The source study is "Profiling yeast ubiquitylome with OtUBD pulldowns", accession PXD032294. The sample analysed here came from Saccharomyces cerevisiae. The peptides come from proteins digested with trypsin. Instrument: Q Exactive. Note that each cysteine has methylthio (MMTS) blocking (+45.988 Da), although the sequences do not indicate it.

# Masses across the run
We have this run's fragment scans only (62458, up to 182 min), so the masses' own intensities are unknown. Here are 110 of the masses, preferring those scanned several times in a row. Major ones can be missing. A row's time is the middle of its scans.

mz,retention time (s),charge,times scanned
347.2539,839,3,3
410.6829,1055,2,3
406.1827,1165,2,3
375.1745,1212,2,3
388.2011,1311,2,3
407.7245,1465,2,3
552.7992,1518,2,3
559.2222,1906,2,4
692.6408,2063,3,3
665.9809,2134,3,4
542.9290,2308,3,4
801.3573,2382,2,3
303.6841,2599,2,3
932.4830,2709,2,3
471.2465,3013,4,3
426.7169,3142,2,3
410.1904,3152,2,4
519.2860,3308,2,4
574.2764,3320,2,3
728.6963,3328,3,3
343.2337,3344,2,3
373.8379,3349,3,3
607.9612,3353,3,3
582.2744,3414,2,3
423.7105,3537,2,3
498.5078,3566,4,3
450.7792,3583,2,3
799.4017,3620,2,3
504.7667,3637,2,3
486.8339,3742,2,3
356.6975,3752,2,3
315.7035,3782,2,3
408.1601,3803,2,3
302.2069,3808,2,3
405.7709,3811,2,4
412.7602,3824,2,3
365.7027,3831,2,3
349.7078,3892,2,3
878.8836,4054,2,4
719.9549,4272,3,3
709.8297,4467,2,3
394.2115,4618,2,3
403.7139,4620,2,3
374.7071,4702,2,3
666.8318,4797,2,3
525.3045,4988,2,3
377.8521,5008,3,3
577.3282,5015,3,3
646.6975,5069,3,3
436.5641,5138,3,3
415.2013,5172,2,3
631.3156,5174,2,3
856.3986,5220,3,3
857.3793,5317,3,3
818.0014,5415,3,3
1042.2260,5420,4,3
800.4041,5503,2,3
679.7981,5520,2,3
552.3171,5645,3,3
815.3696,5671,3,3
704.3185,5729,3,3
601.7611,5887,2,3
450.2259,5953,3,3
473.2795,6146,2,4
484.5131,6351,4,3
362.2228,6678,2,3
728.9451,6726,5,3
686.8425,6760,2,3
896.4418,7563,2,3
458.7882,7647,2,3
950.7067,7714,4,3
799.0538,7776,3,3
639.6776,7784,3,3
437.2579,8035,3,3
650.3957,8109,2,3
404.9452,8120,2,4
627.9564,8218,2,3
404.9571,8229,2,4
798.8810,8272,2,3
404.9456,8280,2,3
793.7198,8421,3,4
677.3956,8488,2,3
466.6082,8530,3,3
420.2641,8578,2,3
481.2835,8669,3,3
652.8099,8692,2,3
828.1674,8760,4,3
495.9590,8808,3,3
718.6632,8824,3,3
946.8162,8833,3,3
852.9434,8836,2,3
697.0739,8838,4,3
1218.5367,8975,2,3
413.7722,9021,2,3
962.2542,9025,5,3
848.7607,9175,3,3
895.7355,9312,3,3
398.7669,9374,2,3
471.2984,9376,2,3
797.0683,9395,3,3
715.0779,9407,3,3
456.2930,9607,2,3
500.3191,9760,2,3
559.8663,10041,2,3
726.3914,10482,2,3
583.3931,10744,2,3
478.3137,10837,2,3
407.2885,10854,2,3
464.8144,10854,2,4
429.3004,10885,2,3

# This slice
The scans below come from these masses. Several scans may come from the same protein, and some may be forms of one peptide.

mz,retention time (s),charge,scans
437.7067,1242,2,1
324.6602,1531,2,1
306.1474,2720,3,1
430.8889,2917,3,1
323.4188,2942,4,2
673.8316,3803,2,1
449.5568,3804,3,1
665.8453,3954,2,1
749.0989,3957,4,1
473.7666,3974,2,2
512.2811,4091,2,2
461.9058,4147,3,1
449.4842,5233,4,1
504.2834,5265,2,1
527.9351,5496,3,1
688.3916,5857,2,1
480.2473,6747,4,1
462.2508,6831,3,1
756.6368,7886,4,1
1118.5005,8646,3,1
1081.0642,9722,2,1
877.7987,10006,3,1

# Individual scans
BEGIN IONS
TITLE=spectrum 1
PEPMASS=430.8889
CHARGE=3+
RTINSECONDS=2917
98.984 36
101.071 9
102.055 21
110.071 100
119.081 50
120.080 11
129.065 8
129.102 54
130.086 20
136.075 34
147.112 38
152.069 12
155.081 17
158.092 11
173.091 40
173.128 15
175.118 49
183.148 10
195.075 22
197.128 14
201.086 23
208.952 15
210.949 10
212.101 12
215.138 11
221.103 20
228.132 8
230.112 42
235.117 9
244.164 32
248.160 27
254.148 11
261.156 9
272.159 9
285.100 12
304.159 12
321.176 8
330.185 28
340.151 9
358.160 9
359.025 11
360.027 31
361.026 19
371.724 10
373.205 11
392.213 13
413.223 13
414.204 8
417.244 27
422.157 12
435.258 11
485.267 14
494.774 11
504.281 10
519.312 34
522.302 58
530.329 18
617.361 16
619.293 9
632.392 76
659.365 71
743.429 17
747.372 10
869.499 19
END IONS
Fragment matches:
y1 +R 175.118
y4 +SLF 522.302
y5 +H 659.365
y5²⁺ 330.185
y7 +PL 869.499
y7²⁺ 435.258
b2 +M[+15.9949]H 285.100
b3 +H 422.157
y1-NH3 158.092
y5-H2O²⁺ 321.176
y8-H2O²⁺ 494.774
b2-CH4SO 221.103
b3-CH4SO 358.160
Imm-H 110.071
Imm-F 120.080
Interpretation: M[+15.9949]HHPLHSLFR
Assignment confidence: very high, 99%
Lower-ranked matches: none

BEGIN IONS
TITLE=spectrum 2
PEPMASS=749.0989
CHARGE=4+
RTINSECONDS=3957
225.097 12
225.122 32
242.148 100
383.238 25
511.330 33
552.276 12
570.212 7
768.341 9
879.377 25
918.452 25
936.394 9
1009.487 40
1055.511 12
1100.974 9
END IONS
Fragment matches:
y3 +HVK 383.238
y4 +K 511.330
y7 +YED 918.452
y8 +H 1055.511
y14²⁺ 879.377
y15²⁺ +N 936.394
y18²⁺ +TDI 1100.974
b2 +LQ 242.148
b9 1009.487
b2-NH3 225.122
SH internal 225.097
Interpretation: LQVVSHETDINEDEEEAHYEDKHVK
Assignment confidence: high, 90%
Lower-ranked matches: none

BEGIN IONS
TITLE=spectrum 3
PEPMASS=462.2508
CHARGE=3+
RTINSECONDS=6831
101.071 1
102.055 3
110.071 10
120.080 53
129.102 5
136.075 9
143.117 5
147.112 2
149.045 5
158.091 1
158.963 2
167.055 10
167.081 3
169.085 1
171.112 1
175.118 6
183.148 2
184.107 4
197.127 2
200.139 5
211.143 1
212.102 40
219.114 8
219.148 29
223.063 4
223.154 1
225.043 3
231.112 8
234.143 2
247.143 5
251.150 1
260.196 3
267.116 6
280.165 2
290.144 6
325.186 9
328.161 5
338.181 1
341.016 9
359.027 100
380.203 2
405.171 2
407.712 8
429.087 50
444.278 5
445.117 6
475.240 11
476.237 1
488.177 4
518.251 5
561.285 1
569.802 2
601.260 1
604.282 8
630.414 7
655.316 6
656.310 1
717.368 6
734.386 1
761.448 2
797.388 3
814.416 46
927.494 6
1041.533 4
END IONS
Fragment matches:
y1 +R 175.118
y2 +Y 338.181
y3 +H 475.240
y4 +E 604.282
y5 +L 717.368
y6 +P 814.416
y6²⁺ 407.712
y7 +L 927.494
y8 +N 1041.533
y9²⁺ +P 569.802
y9³⁺ 380.203
b2 +VF 247.143
y1-NH3 158.091
y6-NH3 797.388
y9-NH3²⁺ 561.285
a2 219.148
PNL internal 325.186
Imm-E 102.055
Imm-H 110.071
Imm-F 120.080
Imm-Y 136.075
Interpretation: VFPNLPLEHYR
Assignment confidence: very high, 99%
Lower-ranked matches: none

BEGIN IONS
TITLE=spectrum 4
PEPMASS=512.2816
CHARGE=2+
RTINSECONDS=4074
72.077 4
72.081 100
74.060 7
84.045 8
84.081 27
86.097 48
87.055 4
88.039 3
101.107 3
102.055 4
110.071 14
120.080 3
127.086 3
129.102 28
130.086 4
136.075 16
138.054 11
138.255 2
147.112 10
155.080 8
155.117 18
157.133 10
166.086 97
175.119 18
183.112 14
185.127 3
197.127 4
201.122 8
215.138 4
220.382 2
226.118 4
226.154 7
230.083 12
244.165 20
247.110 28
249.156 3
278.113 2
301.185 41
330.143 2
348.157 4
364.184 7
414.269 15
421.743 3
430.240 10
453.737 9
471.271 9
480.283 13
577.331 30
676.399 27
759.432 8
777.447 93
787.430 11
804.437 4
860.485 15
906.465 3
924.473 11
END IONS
Fragment matches:
y1 +K 147.112
y2 +P 244.165
y3 +G 301.185
y4 +L 414.269
y5 +Y 577.331
y6 +V 676.399
y7 +T 777.447
y8 +M[+15.9949] 924.473
b2 +VM[+15.9949] 247.110
b3 +T 348.157
y1-H2O 129.102
y1-NH3 130.086
y2-H2O 226.154
y7-H2O 759.432
y8-CH4SO 860.485
y8-H2O 906.465
y8-H2O²⁺ 453.737
b2-CH4SO 183.112
b3-H2O 330.143
precursor-CH4SO²⁺ 480.283
GP-CO internal 127.086
GP internal 155.080
TV internal 201.122
TVY internal 364.184
Imm-V 72.081
Imm-T 74.060
Imm-K-NH3 84.081
Imm-L/I 86.097
Imm-K 101.107
Imm-Y 136.075
Interpretation: VM[+15.9949]TVYLGPK
Assignment confidence: very high, 99%
Lower-ranked matches: none

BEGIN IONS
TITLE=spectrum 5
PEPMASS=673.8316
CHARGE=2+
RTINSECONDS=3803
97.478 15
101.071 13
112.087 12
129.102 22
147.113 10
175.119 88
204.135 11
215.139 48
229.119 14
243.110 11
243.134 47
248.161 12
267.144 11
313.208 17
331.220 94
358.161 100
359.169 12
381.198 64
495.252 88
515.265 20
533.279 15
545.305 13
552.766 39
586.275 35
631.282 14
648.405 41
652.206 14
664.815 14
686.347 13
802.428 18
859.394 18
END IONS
Fragment matches:
y1 +R 175.119
y2 +R 331.220
y4 +SD 533.279
y6²⁺ +ID 381.198
y8²⁺ +ID 495.252
y9²⁺ +D 552.766
b2 +LE 243.134
b3 +D 358.161
b5 +ID 586.275
y2-H2O 313.208
y4-H2O 515.265
y5-NH3 631.282
y7-NH3 859.394
a2 215.139
DI internal 229.119
SDR internal 359.169
Imm-R-NH3 112.087
Interpretation: LEDIDIDSDRR
Assignment confidence: very high, 99%
Lower-ranked matches: none

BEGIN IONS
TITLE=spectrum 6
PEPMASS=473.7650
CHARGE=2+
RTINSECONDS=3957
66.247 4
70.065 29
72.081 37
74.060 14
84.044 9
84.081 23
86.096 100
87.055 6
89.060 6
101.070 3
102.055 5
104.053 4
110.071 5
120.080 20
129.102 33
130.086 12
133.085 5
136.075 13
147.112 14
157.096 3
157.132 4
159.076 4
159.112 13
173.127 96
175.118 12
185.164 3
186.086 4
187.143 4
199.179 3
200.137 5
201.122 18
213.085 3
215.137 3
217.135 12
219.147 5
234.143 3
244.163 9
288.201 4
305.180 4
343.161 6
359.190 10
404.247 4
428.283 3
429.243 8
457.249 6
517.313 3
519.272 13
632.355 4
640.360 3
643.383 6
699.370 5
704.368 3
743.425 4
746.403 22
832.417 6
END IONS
Fragment matches:
y1 +K 147.112
y2 +S 234.143
y3 +A 305.180
y4 +V 404.247
y5 +D 519.272
y6 +I 632.355
y7 +N 746.403
b2 +SI 201.122
y1-H2O 129.102
y1-NH3 130.086
a2 173.127
AS internal 159.076
NID internal 343.161
Imm-V 72.081
Imm-K-NH3 84.081
Imm-L/I 86.096
Imm-N 87.055
Interpretation: SINIDVASK
Assignment confidence: very high, 99%
Lower-ranked matches: none

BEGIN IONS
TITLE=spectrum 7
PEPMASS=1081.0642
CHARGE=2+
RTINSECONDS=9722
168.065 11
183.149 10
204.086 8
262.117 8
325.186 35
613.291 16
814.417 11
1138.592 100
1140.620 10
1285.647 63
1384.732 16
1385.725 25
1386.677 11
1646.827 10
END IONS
Fragment matches:
y6 814.417
y9 +PNL 1138.592
y10 +F 1285.647
y11 +V 1384.732
b6-NH3 613.291
NF internal 262.117
PIN internal 325.186
y11 iso1 1385.725
Interpretation: GFTPINFVFPNLPLEHYR
Assignment confidence: low, 60%
Lower-ranked matches: none

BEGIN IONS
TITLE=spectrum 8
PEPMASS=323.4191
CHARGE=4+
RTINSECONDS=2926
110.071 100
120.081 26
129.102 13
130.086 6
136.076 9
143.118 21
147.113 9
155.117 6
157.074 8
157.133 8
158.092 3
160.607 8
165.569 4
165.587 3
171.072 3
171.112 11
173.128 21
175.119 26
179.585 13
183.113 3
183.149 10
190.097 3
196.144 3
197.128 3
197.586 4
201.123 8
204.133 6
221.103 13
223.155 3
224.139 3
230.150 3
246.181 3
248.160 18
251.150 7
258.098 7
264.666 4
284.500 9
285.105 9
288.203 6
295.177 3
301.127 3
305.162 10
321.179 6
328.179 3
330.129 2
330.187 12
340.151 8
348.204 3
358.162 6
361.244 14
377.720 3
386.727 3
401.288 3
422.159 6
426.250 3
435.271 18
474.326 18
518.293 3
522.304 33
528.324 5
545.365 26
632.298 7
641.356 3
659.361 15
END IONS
The same neutral mass as scan 1, at another charge and at about the same time. Shared peaks include that scan's b2, b3, y1, y4, y5 and y5²⁺.
Fragment matches:
y1 +R 175.119
y3 +LF 435.271
y4 +S 522.304
y5 +H 659.361
y5²⁺ 330.187
y6²⁺ +L 386.727
b2 +M[+15.9949]H 285.105
b3 +H 422.159
b5 +PL 632.298
y1-NH3 158.092
y2-NH3 305.162
y5-H2O 641.356
y5-H2O²⁺ 321.179
y6-H2O²⁺ 377.720
y7-H2O²⁺ 426.250
b2-CH4SO 221.103
b3-CH4SO 358.162
SL-CO internal 173.128
SL-H2O internal 183.113
SL internal 201.123
LH-CO internal 223.155
LH internal 251.150
HPL internal 348.204
Imm-H 110.071
Imm-F 120.081
Interpretation: M[+15.9949]HHPLHSLFR
Assignment confidence: very high, 99%
Lower-ranked matches: none

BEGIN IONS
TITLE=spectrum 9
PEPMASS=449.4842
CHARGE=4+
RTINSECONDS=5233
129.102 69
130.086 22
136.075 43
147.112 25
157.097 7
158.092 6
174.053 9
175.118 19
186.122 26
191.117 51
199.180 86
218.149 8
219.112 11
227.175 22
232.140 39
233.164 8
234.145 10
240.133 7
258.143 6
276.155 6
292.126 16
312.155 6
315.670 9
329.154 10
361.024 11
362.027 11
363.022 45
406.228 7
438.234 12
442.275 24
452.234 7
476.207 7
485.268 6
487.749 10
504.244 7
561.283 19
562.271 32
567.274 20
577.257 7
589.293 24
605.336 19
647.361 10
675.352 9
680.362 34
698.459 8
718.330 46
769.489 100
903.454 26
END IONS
Fragment matches:
y1 +K 147.112
y2 +E 276.155
y4 +WD 577.257
y8²⁺ 504.244
b5 562.271
b6 +I 675.352
y1-H2O 129.102
y1-NH3 130.086
y2-H2O 258.143
a6 647.361
Interpretation: GRFSNIITSNKWDEK
Assignment confidence: high, 90%
Lower-ranked matches: none

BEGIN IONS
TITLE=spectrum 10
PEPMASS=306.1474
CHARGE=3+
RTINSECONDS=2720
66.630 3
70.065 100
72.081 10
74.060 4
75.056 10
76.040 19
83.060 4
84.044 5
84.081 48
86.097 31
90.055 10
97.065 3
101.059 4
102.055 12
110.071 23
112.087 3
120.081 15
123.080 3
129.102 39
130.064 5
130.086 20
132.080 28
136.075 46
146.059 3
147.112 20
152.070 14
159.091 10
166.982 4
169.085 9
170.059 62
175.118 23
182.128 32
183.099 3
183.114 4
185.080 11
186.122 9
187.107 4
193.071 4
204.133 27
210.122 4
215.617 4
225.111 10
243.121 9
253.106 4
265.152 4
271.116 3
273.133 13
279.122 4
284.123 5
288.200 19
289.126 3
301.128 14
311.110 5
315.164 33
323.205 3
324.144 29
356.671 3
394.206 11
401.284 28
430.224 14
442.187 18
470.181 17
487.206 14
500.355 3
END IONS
Fragment matches:
y1 +K 147.112
y1²⁺ 74.060
y2 +G 204.133
y4 +PE 430.224
y4²⁺ 215.617
b2 +WH 324.144
b3 +Y 487.206
y1-H2O 129.102
y1-NH3 130.086
y2-H2O 186.122
y2-NH3 187.107
y3-H2O 315.164
y6-H2O²⁺ 356.671
PEG internal 284.123
Imm-P 70.065
Imm-E-H2O 84.044
Imm-K-NH3 84.081
Imm-E 102.055
Imm-H 110.071
Imm-Y 136.075
Imm-W 159.091
Interpretation: WHYPEGK
Assignment confidence: high, 85%
Lower-ranked matches: none

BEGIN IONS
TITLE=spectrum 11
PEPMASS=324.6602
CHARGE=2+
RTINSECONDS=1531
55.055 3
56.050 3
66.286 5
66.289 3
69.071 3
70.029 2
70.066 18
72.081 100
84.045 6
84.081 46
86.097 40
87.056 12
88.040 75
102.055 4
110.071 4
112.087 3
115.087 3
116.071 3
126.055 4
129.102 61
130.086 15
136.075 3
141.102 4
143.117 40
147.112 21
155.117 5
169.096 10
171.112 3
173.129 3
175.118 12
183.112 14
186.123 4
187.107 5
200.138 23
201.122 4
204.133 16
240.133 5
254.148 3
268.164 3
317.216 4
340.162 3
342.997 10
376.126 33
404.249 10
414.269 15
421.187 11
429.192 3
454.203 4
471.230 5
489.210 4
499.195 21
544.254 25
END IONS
Fragment matches: none
Interpretation: no peptide assigned

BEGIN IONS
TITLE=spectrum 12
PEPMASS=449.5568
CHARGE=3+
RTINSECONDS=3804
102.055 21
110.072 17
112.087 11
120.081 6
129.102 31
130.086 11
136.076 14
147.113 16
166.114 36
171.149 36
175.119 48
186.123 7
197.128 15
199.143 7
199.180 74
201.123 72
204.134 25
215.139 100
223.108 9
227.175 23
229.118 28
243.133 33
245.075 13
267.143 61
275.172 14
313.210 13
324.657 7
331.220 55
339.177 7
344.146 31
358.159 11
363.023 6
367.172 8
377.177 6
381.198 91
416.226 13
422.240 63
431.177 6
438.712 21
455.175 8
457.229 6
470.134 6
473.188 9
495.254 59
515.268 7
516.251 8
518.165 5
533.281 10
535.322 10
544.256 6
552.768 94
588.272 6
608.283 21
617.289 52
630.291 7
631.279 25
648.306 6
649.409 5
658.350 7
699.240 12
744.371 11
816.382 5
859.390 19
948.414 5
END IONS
Same neutral mass as scan 5, in a different charge state and at about the same time. The peaks in common include that scan's b2, b3, y1, y2, y4, y6²⁺, y8²⁺ and y9²⁺.
Fragment matches:
y1 +R 175.119
y2 +R 331.220
y2²⁺ 166.114
y4 +SD 533.281
y4²⁺ 267.143
y5 +D 648.306
y5²⁺ 324.657
y6²⁺ +I 381.198
y7²⁺ +D 438.712
y8²⁺ +I 495.254
y9²⁺ +D 552.768
y10²⁺ +E 617.289
b2 +LE 243.133
b3 +D 358.159
y2-H2O 313.210
y4-H2O 515.268
y4-NH3 516.251
y5-H2O 630.291
y5-NH3 631.279
y7-NH3 859.390
y9-NH3²⁺ 544.256
y10-H2O²⁺ 608.283
a2 215.139
DI-CO internal 201.123
DI internal 229.118
ED internal 245.075
DID internal 344.146
DIDS internal 431.177
DIDI internal 457.229
EDID internal 473.188
Imm-E 102.055
Imm-R-NH3 112.087
Interpretation: LEDIDIDSDRR
Assignment confidence: very high, 99%
Lower-ranked matches: none

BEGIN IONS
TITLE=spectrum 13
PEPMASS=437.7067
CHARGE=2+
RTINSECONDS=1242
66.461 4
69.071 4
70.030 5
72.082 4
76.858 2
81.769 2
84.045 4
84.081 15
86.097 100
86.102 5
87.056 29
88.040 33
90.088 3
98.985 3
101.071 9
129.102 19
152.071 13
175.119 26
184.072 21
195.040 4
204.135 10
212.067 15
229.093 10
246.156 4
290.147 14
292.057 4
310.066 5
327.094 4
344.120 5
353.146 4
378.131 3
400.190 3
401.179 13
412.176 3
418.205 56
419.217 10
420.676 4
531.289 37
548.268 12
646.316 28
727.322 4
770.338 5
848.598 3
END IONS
Fragment matches:
y1 +R 175.119
y2 +D 290.147
y3 +Q 418.205
y4 +I 531.289
y5 +D 646.316
b2 +NN 229.093
b3 +D 344.120
y3-H2O 400.190
y3-NH3 401.179
b2-NH3 212.067
b3-NH3 327.094
a1 87.056
Imm-Q-NH3 84.045
Imm-L/I 86.097
Imm-D 88.040
Imm-Q 101.071
Interpretation: NNDIQDR
Assignment confidence: high, 90%
Lower-ranked matches: none

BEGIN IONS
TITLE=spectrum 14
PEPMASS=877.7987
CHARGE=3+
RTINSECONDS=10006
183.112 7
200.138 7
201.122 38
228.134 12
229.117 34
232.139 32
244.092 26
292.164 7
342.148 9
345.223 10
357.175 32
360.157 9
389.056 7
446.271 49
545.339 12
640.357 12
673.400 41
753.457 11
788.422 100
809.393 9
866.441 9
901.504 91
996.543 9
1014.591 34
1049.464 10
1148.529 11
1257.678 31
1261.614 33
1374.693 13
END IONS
Fragment matches:
y2 +GR 232.139
y3 +L 345.223
y4 +T 446.271
y5 +V 545.339
y6 +Q 673.400
y7 +D 788.422
y8 +L 901.504
y9 +L 1014.591
y11 +NE 1257.678
b2 +EV 229.117
b3 +M 360.157
b9 1049.464
b10 +V 1148.529
b11 +L 1261.614
b12 +I 1374.693
b14²⁺ +NE 809.393
b3-H2O 342.148
a2 201.122
IN-CO internal 200.138
IN internal 228.134
NE internal 244.092
INE internal 357.175
Interpretation: EVMFDPSKDVLINELLDQVTLGR
Assignment confidence: very high, 99%
Lower-ranked matches: none

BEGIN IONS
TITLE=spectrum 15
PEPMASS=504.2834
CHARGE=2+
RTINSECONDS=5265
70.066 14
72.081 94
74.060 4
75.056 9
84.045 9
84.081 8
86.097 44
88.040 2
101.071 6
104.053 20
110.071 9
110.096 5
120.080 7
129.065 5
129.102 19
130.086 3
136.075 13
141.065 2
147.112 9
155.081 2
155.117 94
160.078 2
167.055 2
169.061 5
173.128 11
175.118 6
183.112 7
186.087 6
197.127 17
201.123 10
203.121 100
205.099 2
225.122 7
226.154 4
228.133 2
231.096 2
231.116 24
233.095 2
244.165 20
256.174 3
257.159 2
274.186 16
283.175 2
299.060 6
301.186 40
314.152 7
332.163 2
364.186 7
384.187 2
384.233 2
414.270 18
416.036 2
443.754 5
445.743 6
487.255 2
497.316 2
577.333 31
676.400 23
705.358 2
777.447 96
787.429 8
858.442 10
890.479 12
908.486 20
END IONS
Compared with scan 4, the neutral mass is about 16.00 Da lighter. Recurring here: that scan's y1, y2, y3, y4, y5, y6 and y7. Moved by the same mass: that scan's b2 to 231.116, b3 to 332.163, y8 to 908.486.
Fragment matches:
y1 +K 147.112
y2 +P 244.165
y3 +G 301.186
y4 +L 414.270
y5 +Y 577.333
y6 +V 676.400
y7 +T 777.447
y8 +M 908.486
b2 +VM 231.116
b3 +T 332.163
y1-H2O 129.102
y1-NH3 130.086
y2-H2O 226.154
y3-H2O 283.175
y8-H2O 890.479
y8-H2O²⁺ 445.743
b3-H2O 314.152
a2 203.121
GP internal 155.081
TV-CO internal 173.128
TV-H2O internal 183.112
TV internal 201.123
MT-CO internal 205.099
MT internal 233.095
TVY internal 364.186
Imm-P 70.066
Imm-V 72.081
Imm-T 74.060
Imm-K-NH3 84.081
Imm-L/I 86.097
Imm-M 104.053
Imm-Y 136.075
Interpretation: VMTVYLGPK
Assignment confidence: very high, 99%
Lower-ranked matches: none

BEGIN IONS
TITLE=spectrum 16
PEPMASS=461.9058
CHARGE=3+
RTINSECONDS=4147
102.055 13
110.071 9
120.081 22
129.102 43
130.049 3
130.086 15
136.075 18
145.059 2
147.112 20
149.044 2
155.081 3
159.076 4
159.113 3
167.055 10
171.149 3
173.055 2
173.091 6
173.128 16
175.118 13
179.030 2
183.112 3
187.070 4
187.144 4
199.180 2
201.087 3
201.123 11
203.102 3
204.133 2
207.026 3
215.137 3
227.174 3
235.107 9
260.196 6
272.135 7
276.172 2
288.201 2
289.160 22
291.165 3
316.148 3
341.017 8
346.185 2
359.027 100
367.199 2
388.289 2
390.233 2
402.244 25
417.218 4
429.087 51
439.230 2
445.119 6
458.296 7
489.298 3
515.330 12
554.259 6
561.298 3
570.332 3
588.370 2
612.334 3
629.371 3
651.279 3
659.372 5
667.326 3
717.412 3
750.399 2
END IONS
Fragment matches:
y1 +R 175.118
y2 +N 289.160
y3 +I 402.244
y4 +L 515.330
y5 +N 629.371
b2 +KF 276.172
b3 +Y 439.230
b4 +D 554.259
y2-NH3 272.135
b5-NH3 651.279
Imm-F 120.081
Imm-Y 136.075
Interpretation: KFYDNSNLINR
Assignment confidence: very high, 99%
Lower-ranked matches: none

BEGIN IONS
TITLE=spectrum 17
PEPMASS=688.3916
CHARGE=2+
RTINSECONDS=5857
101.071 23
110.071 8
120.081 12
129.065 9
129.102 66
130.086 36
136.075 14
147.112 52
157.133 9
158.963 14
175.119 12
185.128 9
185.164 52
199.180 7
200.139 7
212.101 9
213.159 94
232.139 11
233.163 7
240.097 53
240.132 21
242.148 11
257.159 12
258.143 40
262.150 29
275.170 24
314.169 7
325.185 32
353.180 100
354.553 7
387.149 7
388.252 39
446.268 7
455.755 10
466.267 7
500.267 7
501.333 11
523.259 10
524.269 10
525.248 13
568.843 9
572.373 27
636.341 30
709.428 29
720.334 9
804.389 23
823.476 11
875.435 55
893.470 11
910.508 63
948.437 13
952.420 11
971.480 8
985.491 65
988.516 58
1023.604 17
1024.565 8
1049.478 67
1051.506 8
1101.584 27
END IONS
Fragment matches:
y1 +K 147.112
y2 +Q 275.170
y3 +L 388.252
y4 +I 501.333
y5 +A 572.373
y6 +H 709.428
y7 +N 823.476
y8 +S 910.508
y8²⁺ 455.755
y9 +L 1023.604
y10²⁺ +L 568.843
b2 +[-17.0265]-QQ 240.097
b3 +L 353.180
b4 +L 466.267
b7 +SNH 804.389
b8 +A 875.435
b9 +I 988.516
b10 +L 1101.584
y1-H2O 129.102
y1-NH3 130.086
y2-H2O 257.159
y2-NH3 258.143
y8-NH3 893.470
b9-NH3 971.480
a2 212.101
a3 325.185
AI-CO internal 157.133
AI internal 185.128
QL internal 242.148
Imm-Q 101.071
Imm-H 110.071
Interpretation: [-17.0265]-QQLLSNHAILQK
Assignment confidence: very high, 99%
Lower-ranked matches: none

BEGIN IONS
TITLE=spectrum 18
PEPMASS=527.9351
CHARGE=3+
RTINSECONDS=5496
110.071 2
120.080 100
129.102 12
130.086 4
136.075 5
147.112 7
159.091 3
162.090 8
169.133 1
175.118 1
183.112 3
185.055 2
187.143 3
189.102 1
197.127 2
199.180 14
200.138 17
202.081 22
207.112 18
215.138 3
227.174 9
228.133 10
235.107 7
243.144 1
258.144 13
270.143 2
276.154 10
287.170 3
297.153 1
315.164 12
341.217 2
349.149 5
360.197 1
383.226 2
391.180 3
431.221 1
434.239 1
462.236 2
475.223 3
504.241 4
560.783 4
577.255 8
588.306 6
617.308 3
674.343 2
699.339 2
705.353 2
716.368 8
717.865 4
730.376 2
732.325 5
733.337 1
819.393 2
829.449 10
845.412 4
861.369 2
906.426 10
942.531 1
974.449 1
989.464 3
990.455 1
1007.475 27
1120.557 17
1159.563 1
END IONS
Against scan 9, this peptide measures about 213.12 Da lighter. The peaks in common include scan 9's y1, y2, y4 and y8²⁺. Shifted by that mass: that scan's b5 to 349.149 (b3 here), b6 to 462.236 (b4 here).
Fragment matches:
y1 +K 147.112
y2 +E 276.154
y3 +D 391.180
y4 +W 577.255
y5 +K 705.353
y6 +N 819.393
y7 +S 906.426
y8 +T 1007.475
y8²⁺ 504.241
y9 +I 1120.557
y9²⁺ 560.783
y11²⁺ +NI 674.343
y12²⁺ +S 717.865
b2 +FS 235.107
b3 +N 349.149
b4 +I 462.236
y1-H2O 129.102
y1-NH3 130.086
y2-H2O 258.144
y8-H2O 989.464
y8-NH3 990.455
a2 207.112
a4 434.239
IT-CO internal 187.143
IT-H2O internal 197.127
II-CO internal 199.180
NI-CO internal 200.138
SN internal 202.081
IT internal 215.138
II internal 227.174
NI internal 228.133
NK internal 243.144
SNI-H2O internal 297.153
SNI internal 315.164
NII internal 341.217
TSNK internal 431.221
Imm-F 120.080
Imm-W 159.091
Interpretation: FSNIITSNKWDEK
Assignment confidence: very high, 99%
Lower-ranked matches: none

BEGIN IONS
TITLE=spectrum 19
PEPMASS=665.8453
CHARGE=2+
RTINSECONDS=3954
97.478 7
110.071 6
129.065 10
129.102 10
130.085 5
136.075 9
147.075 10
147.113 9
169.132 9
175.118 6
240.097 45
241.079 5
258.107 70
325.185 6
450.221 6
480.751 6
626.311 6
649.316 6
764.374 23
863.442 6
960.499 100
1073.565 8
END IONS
Fragment matches:
y1 +K 147.113
y4 +DST 450.221
y7 +SNI 764.374
y8 +V 863.442
y9 +P 960.499
y9²⁺ 480.751
y10 +I 1073.565
b2 +EQ 258.107
y1-H2O 129.102
y1-NH3 130.085
b2-H2O 240.097
b2-NH3 241.079
PVSNID internal 626.311
Interpretation: EQIPVSNIDSTK
Assignment confidence: very high, 99%
Lower-ranked matches: none

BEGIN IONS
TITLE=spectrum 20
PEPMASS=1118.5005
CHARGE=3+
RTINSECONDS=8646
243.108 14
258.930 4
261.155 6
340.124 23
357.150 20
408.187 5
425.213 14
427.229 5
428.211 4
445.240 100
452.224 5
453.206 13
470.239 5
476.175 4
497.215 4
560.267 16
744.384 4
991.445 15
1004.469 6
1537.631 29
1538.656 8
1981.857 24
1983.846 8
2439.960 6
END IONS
Fragment matches:
y2 +NK 261.155
y4 +PS 445.240
y5 +D 560.267
y7 +AI 744.384
y9 +ME 1004.469
y17 1981.857
y17²⁺ 991.445
b2 +QN 243.108
b3 +N 357.150
b4 +I 470.239
y4-H2O 427.229
y4-NH3 428.211
b3-NH3 340.124
b4-H2O 452.224
b4-NH3 453.206
b27-NH3²⁺ 1538.656
Interpretation: QNNIGEQSMQELPEDQIEHEMEAIDPSNK
Assignment confidence: high, 90%
Lower-ranked matches: none

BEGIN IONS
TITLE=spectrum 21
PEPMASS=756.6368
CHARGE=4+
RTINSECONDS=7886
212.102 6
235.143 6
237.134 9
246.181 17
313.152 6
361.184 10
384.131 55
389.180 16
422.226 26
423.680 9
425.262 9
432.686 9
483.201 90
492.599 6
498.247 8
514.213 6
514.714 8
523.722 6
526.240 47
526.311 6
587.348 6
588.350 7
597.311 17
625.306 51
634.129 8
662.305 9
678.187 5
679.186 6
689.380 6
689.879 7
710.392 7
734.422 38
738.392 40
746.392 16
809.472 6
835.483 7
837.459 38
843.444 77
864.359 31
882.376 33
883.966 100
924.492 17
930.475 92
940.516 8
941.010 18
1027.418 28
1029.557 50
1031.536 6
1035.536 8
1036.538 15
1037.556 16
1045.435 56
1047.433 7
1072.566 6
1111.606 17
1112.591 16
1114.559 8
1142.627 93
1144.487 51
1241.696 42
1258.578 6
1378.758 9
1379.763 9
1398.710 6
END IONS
Fragment matches:
y3 +HLR 425.262
y4 +T 526.311
y5 +Y 689.380
y6 +G 746.392
y7 +P 843.444
y7²⁺ 422.226
y8 +S 930.475
y9 +V 1029.557
y10 +L 1142.627
y11 +V 1241.696
y12 +H 1378.758
y12²⁺ 689.879
y16²⁺ 883.966
y17²⁺ +I 940.516
b3 +DMH 384.131
b4 +V 483.201
b8 882.376
b9 +Y 1045.435
b8-H2O 864.359
b8-H2O²⁺ 432.686
b9-H2O 1027.418
b9-H2O²⁺ 514.213
b9-NH3²⁺ 514.714
PN internal 212.102
HV internal 237.134
PNT internal 313.152
PAGY internal 389.180
PAGYH internal 526.240
PAGYHV internal 625.306
y17²⁺ iso1 941.010
y12 iso1 1379.763
Interpretation: DMHVPNTSYVIPAGYHVLVSPGYTHLR
Assignment confidence: very high, 99%
Lower-ranked matches: none

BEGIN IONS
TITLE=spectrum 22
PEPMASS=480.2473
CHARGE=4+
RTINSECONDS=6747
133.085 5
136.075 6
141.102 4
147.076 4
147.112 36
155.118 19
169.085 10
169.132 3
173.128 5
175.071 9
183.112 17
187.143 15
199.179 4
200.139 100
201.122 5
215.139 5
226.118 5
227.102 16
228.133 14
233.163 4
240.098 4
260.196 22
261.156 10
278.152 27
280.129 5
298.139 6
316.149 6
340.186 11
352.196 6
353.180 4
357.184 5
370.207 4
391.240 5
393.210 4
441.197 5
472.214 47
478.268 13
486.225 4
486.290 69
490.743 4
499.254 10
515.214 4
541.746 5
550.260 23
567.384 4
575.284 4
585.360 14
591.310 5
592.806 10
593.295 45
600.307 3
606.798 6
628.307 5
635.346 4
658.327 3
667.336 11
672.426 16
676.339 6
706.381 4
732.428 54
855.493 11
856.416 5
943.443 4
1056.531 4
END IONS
Fragment matches:
y1 +K 147.112
y2 +M 278.152
y3 +L 391.240
y4 +S 478.268
y5 +D 593.295
y6 +I 706.381
y11²⁺ 667.336
b3 +KNN 357.184
b4 +D 472.214
b9²⁺ 550.260
b10²⁺ +L 606.798
y5-H2O 575.284
y11-H2O²⁺ 658.327
b2-NH3 226.118
b9-NH3²⁺ 541.746
IDS-H2O internal 298.139
IDS internal 316.149
Interpretation: KNNDIQDRDLIDSLMK
Assignment confidence: very high, 99%
Lower-ranked matches: none

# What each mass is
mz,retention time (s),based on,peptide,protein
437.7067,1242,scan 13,NNDIQDR,ERG11
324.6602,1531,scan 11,unlabelled,-
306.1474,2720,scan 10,WHYPEGK,ERG11
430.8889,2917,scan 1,M[+15.9949]HHPLHSLFR,ERG11
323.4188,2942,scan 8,M[+15.9949]HHPLHSLFR,ERG11
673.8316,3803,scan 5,LEDIDIDSDRR,LYP1
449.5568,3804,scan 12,LEDIDIDSDRR,LYP1
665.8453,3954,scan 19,EQIPVSNIDSTK,MET10
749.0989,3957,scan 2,LQVVSHETDINEDEEEAHYEDKHVK,LYP1
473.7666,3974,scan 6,SINIDVASK,MET10
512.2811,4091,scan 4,VM[+15.9949]TVYLGPK,ERG11
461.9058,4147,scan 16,KFYDNSNLINR,CCC1
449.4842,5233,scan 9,GRFSNIITSNKWDEK,LYP1
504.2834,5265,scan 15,VMTVYLGPK,ERG11
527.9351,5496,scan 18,FSNIITSNKWDEK,LYP1
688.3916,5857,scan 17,[-17.0265]-QQLLSNHAILQK,VTI1
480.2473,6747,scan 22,KNNDIQDRDLIDSLMK,ERG11
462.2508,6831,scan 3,VFPNLPLEHYR,ERG11
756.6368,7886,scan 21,DMHVPNTSYVIPAGYHVLVSPGYTHLR,ERG11
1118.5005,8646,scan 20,QNNIGEQSMQELPEDQIEHEMEAIDPSNK,LYP1
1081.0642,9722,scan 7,GFTPINFVFPNLPLEHYR (uncertain),"ERG11, if the peptide is right"
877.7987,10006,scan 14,EVMFDPSKDVLINELLDQVTLGR,CDC53

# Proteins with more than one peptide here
- Scans 1, 3, 4, 8, 10, 13, 15, 21 and 22: 7 peptides of Lanosterol 14-alpha demethylase CYP51 (ERG11, P10614). These scans cover residues 99-107, 242-252, 274-289, 376-385, 390-416 and 493-499 of its 530 residues. Scan 7 may belong here too.
- Scans 2, 5, 9, 12, 18 and 20: 5 peptides of Lysine-specific permease (LYP1, P32487). These scans cover residues 2-45, 83-107 and 577-587 of its 611 residues.
- Scans 6 and 19: 2 peptides of Sulfite reductase [NADPH] flavoprotein component (MET10, P39692). These scans cover residues 382-390 and 427-438 of its 1035 residues.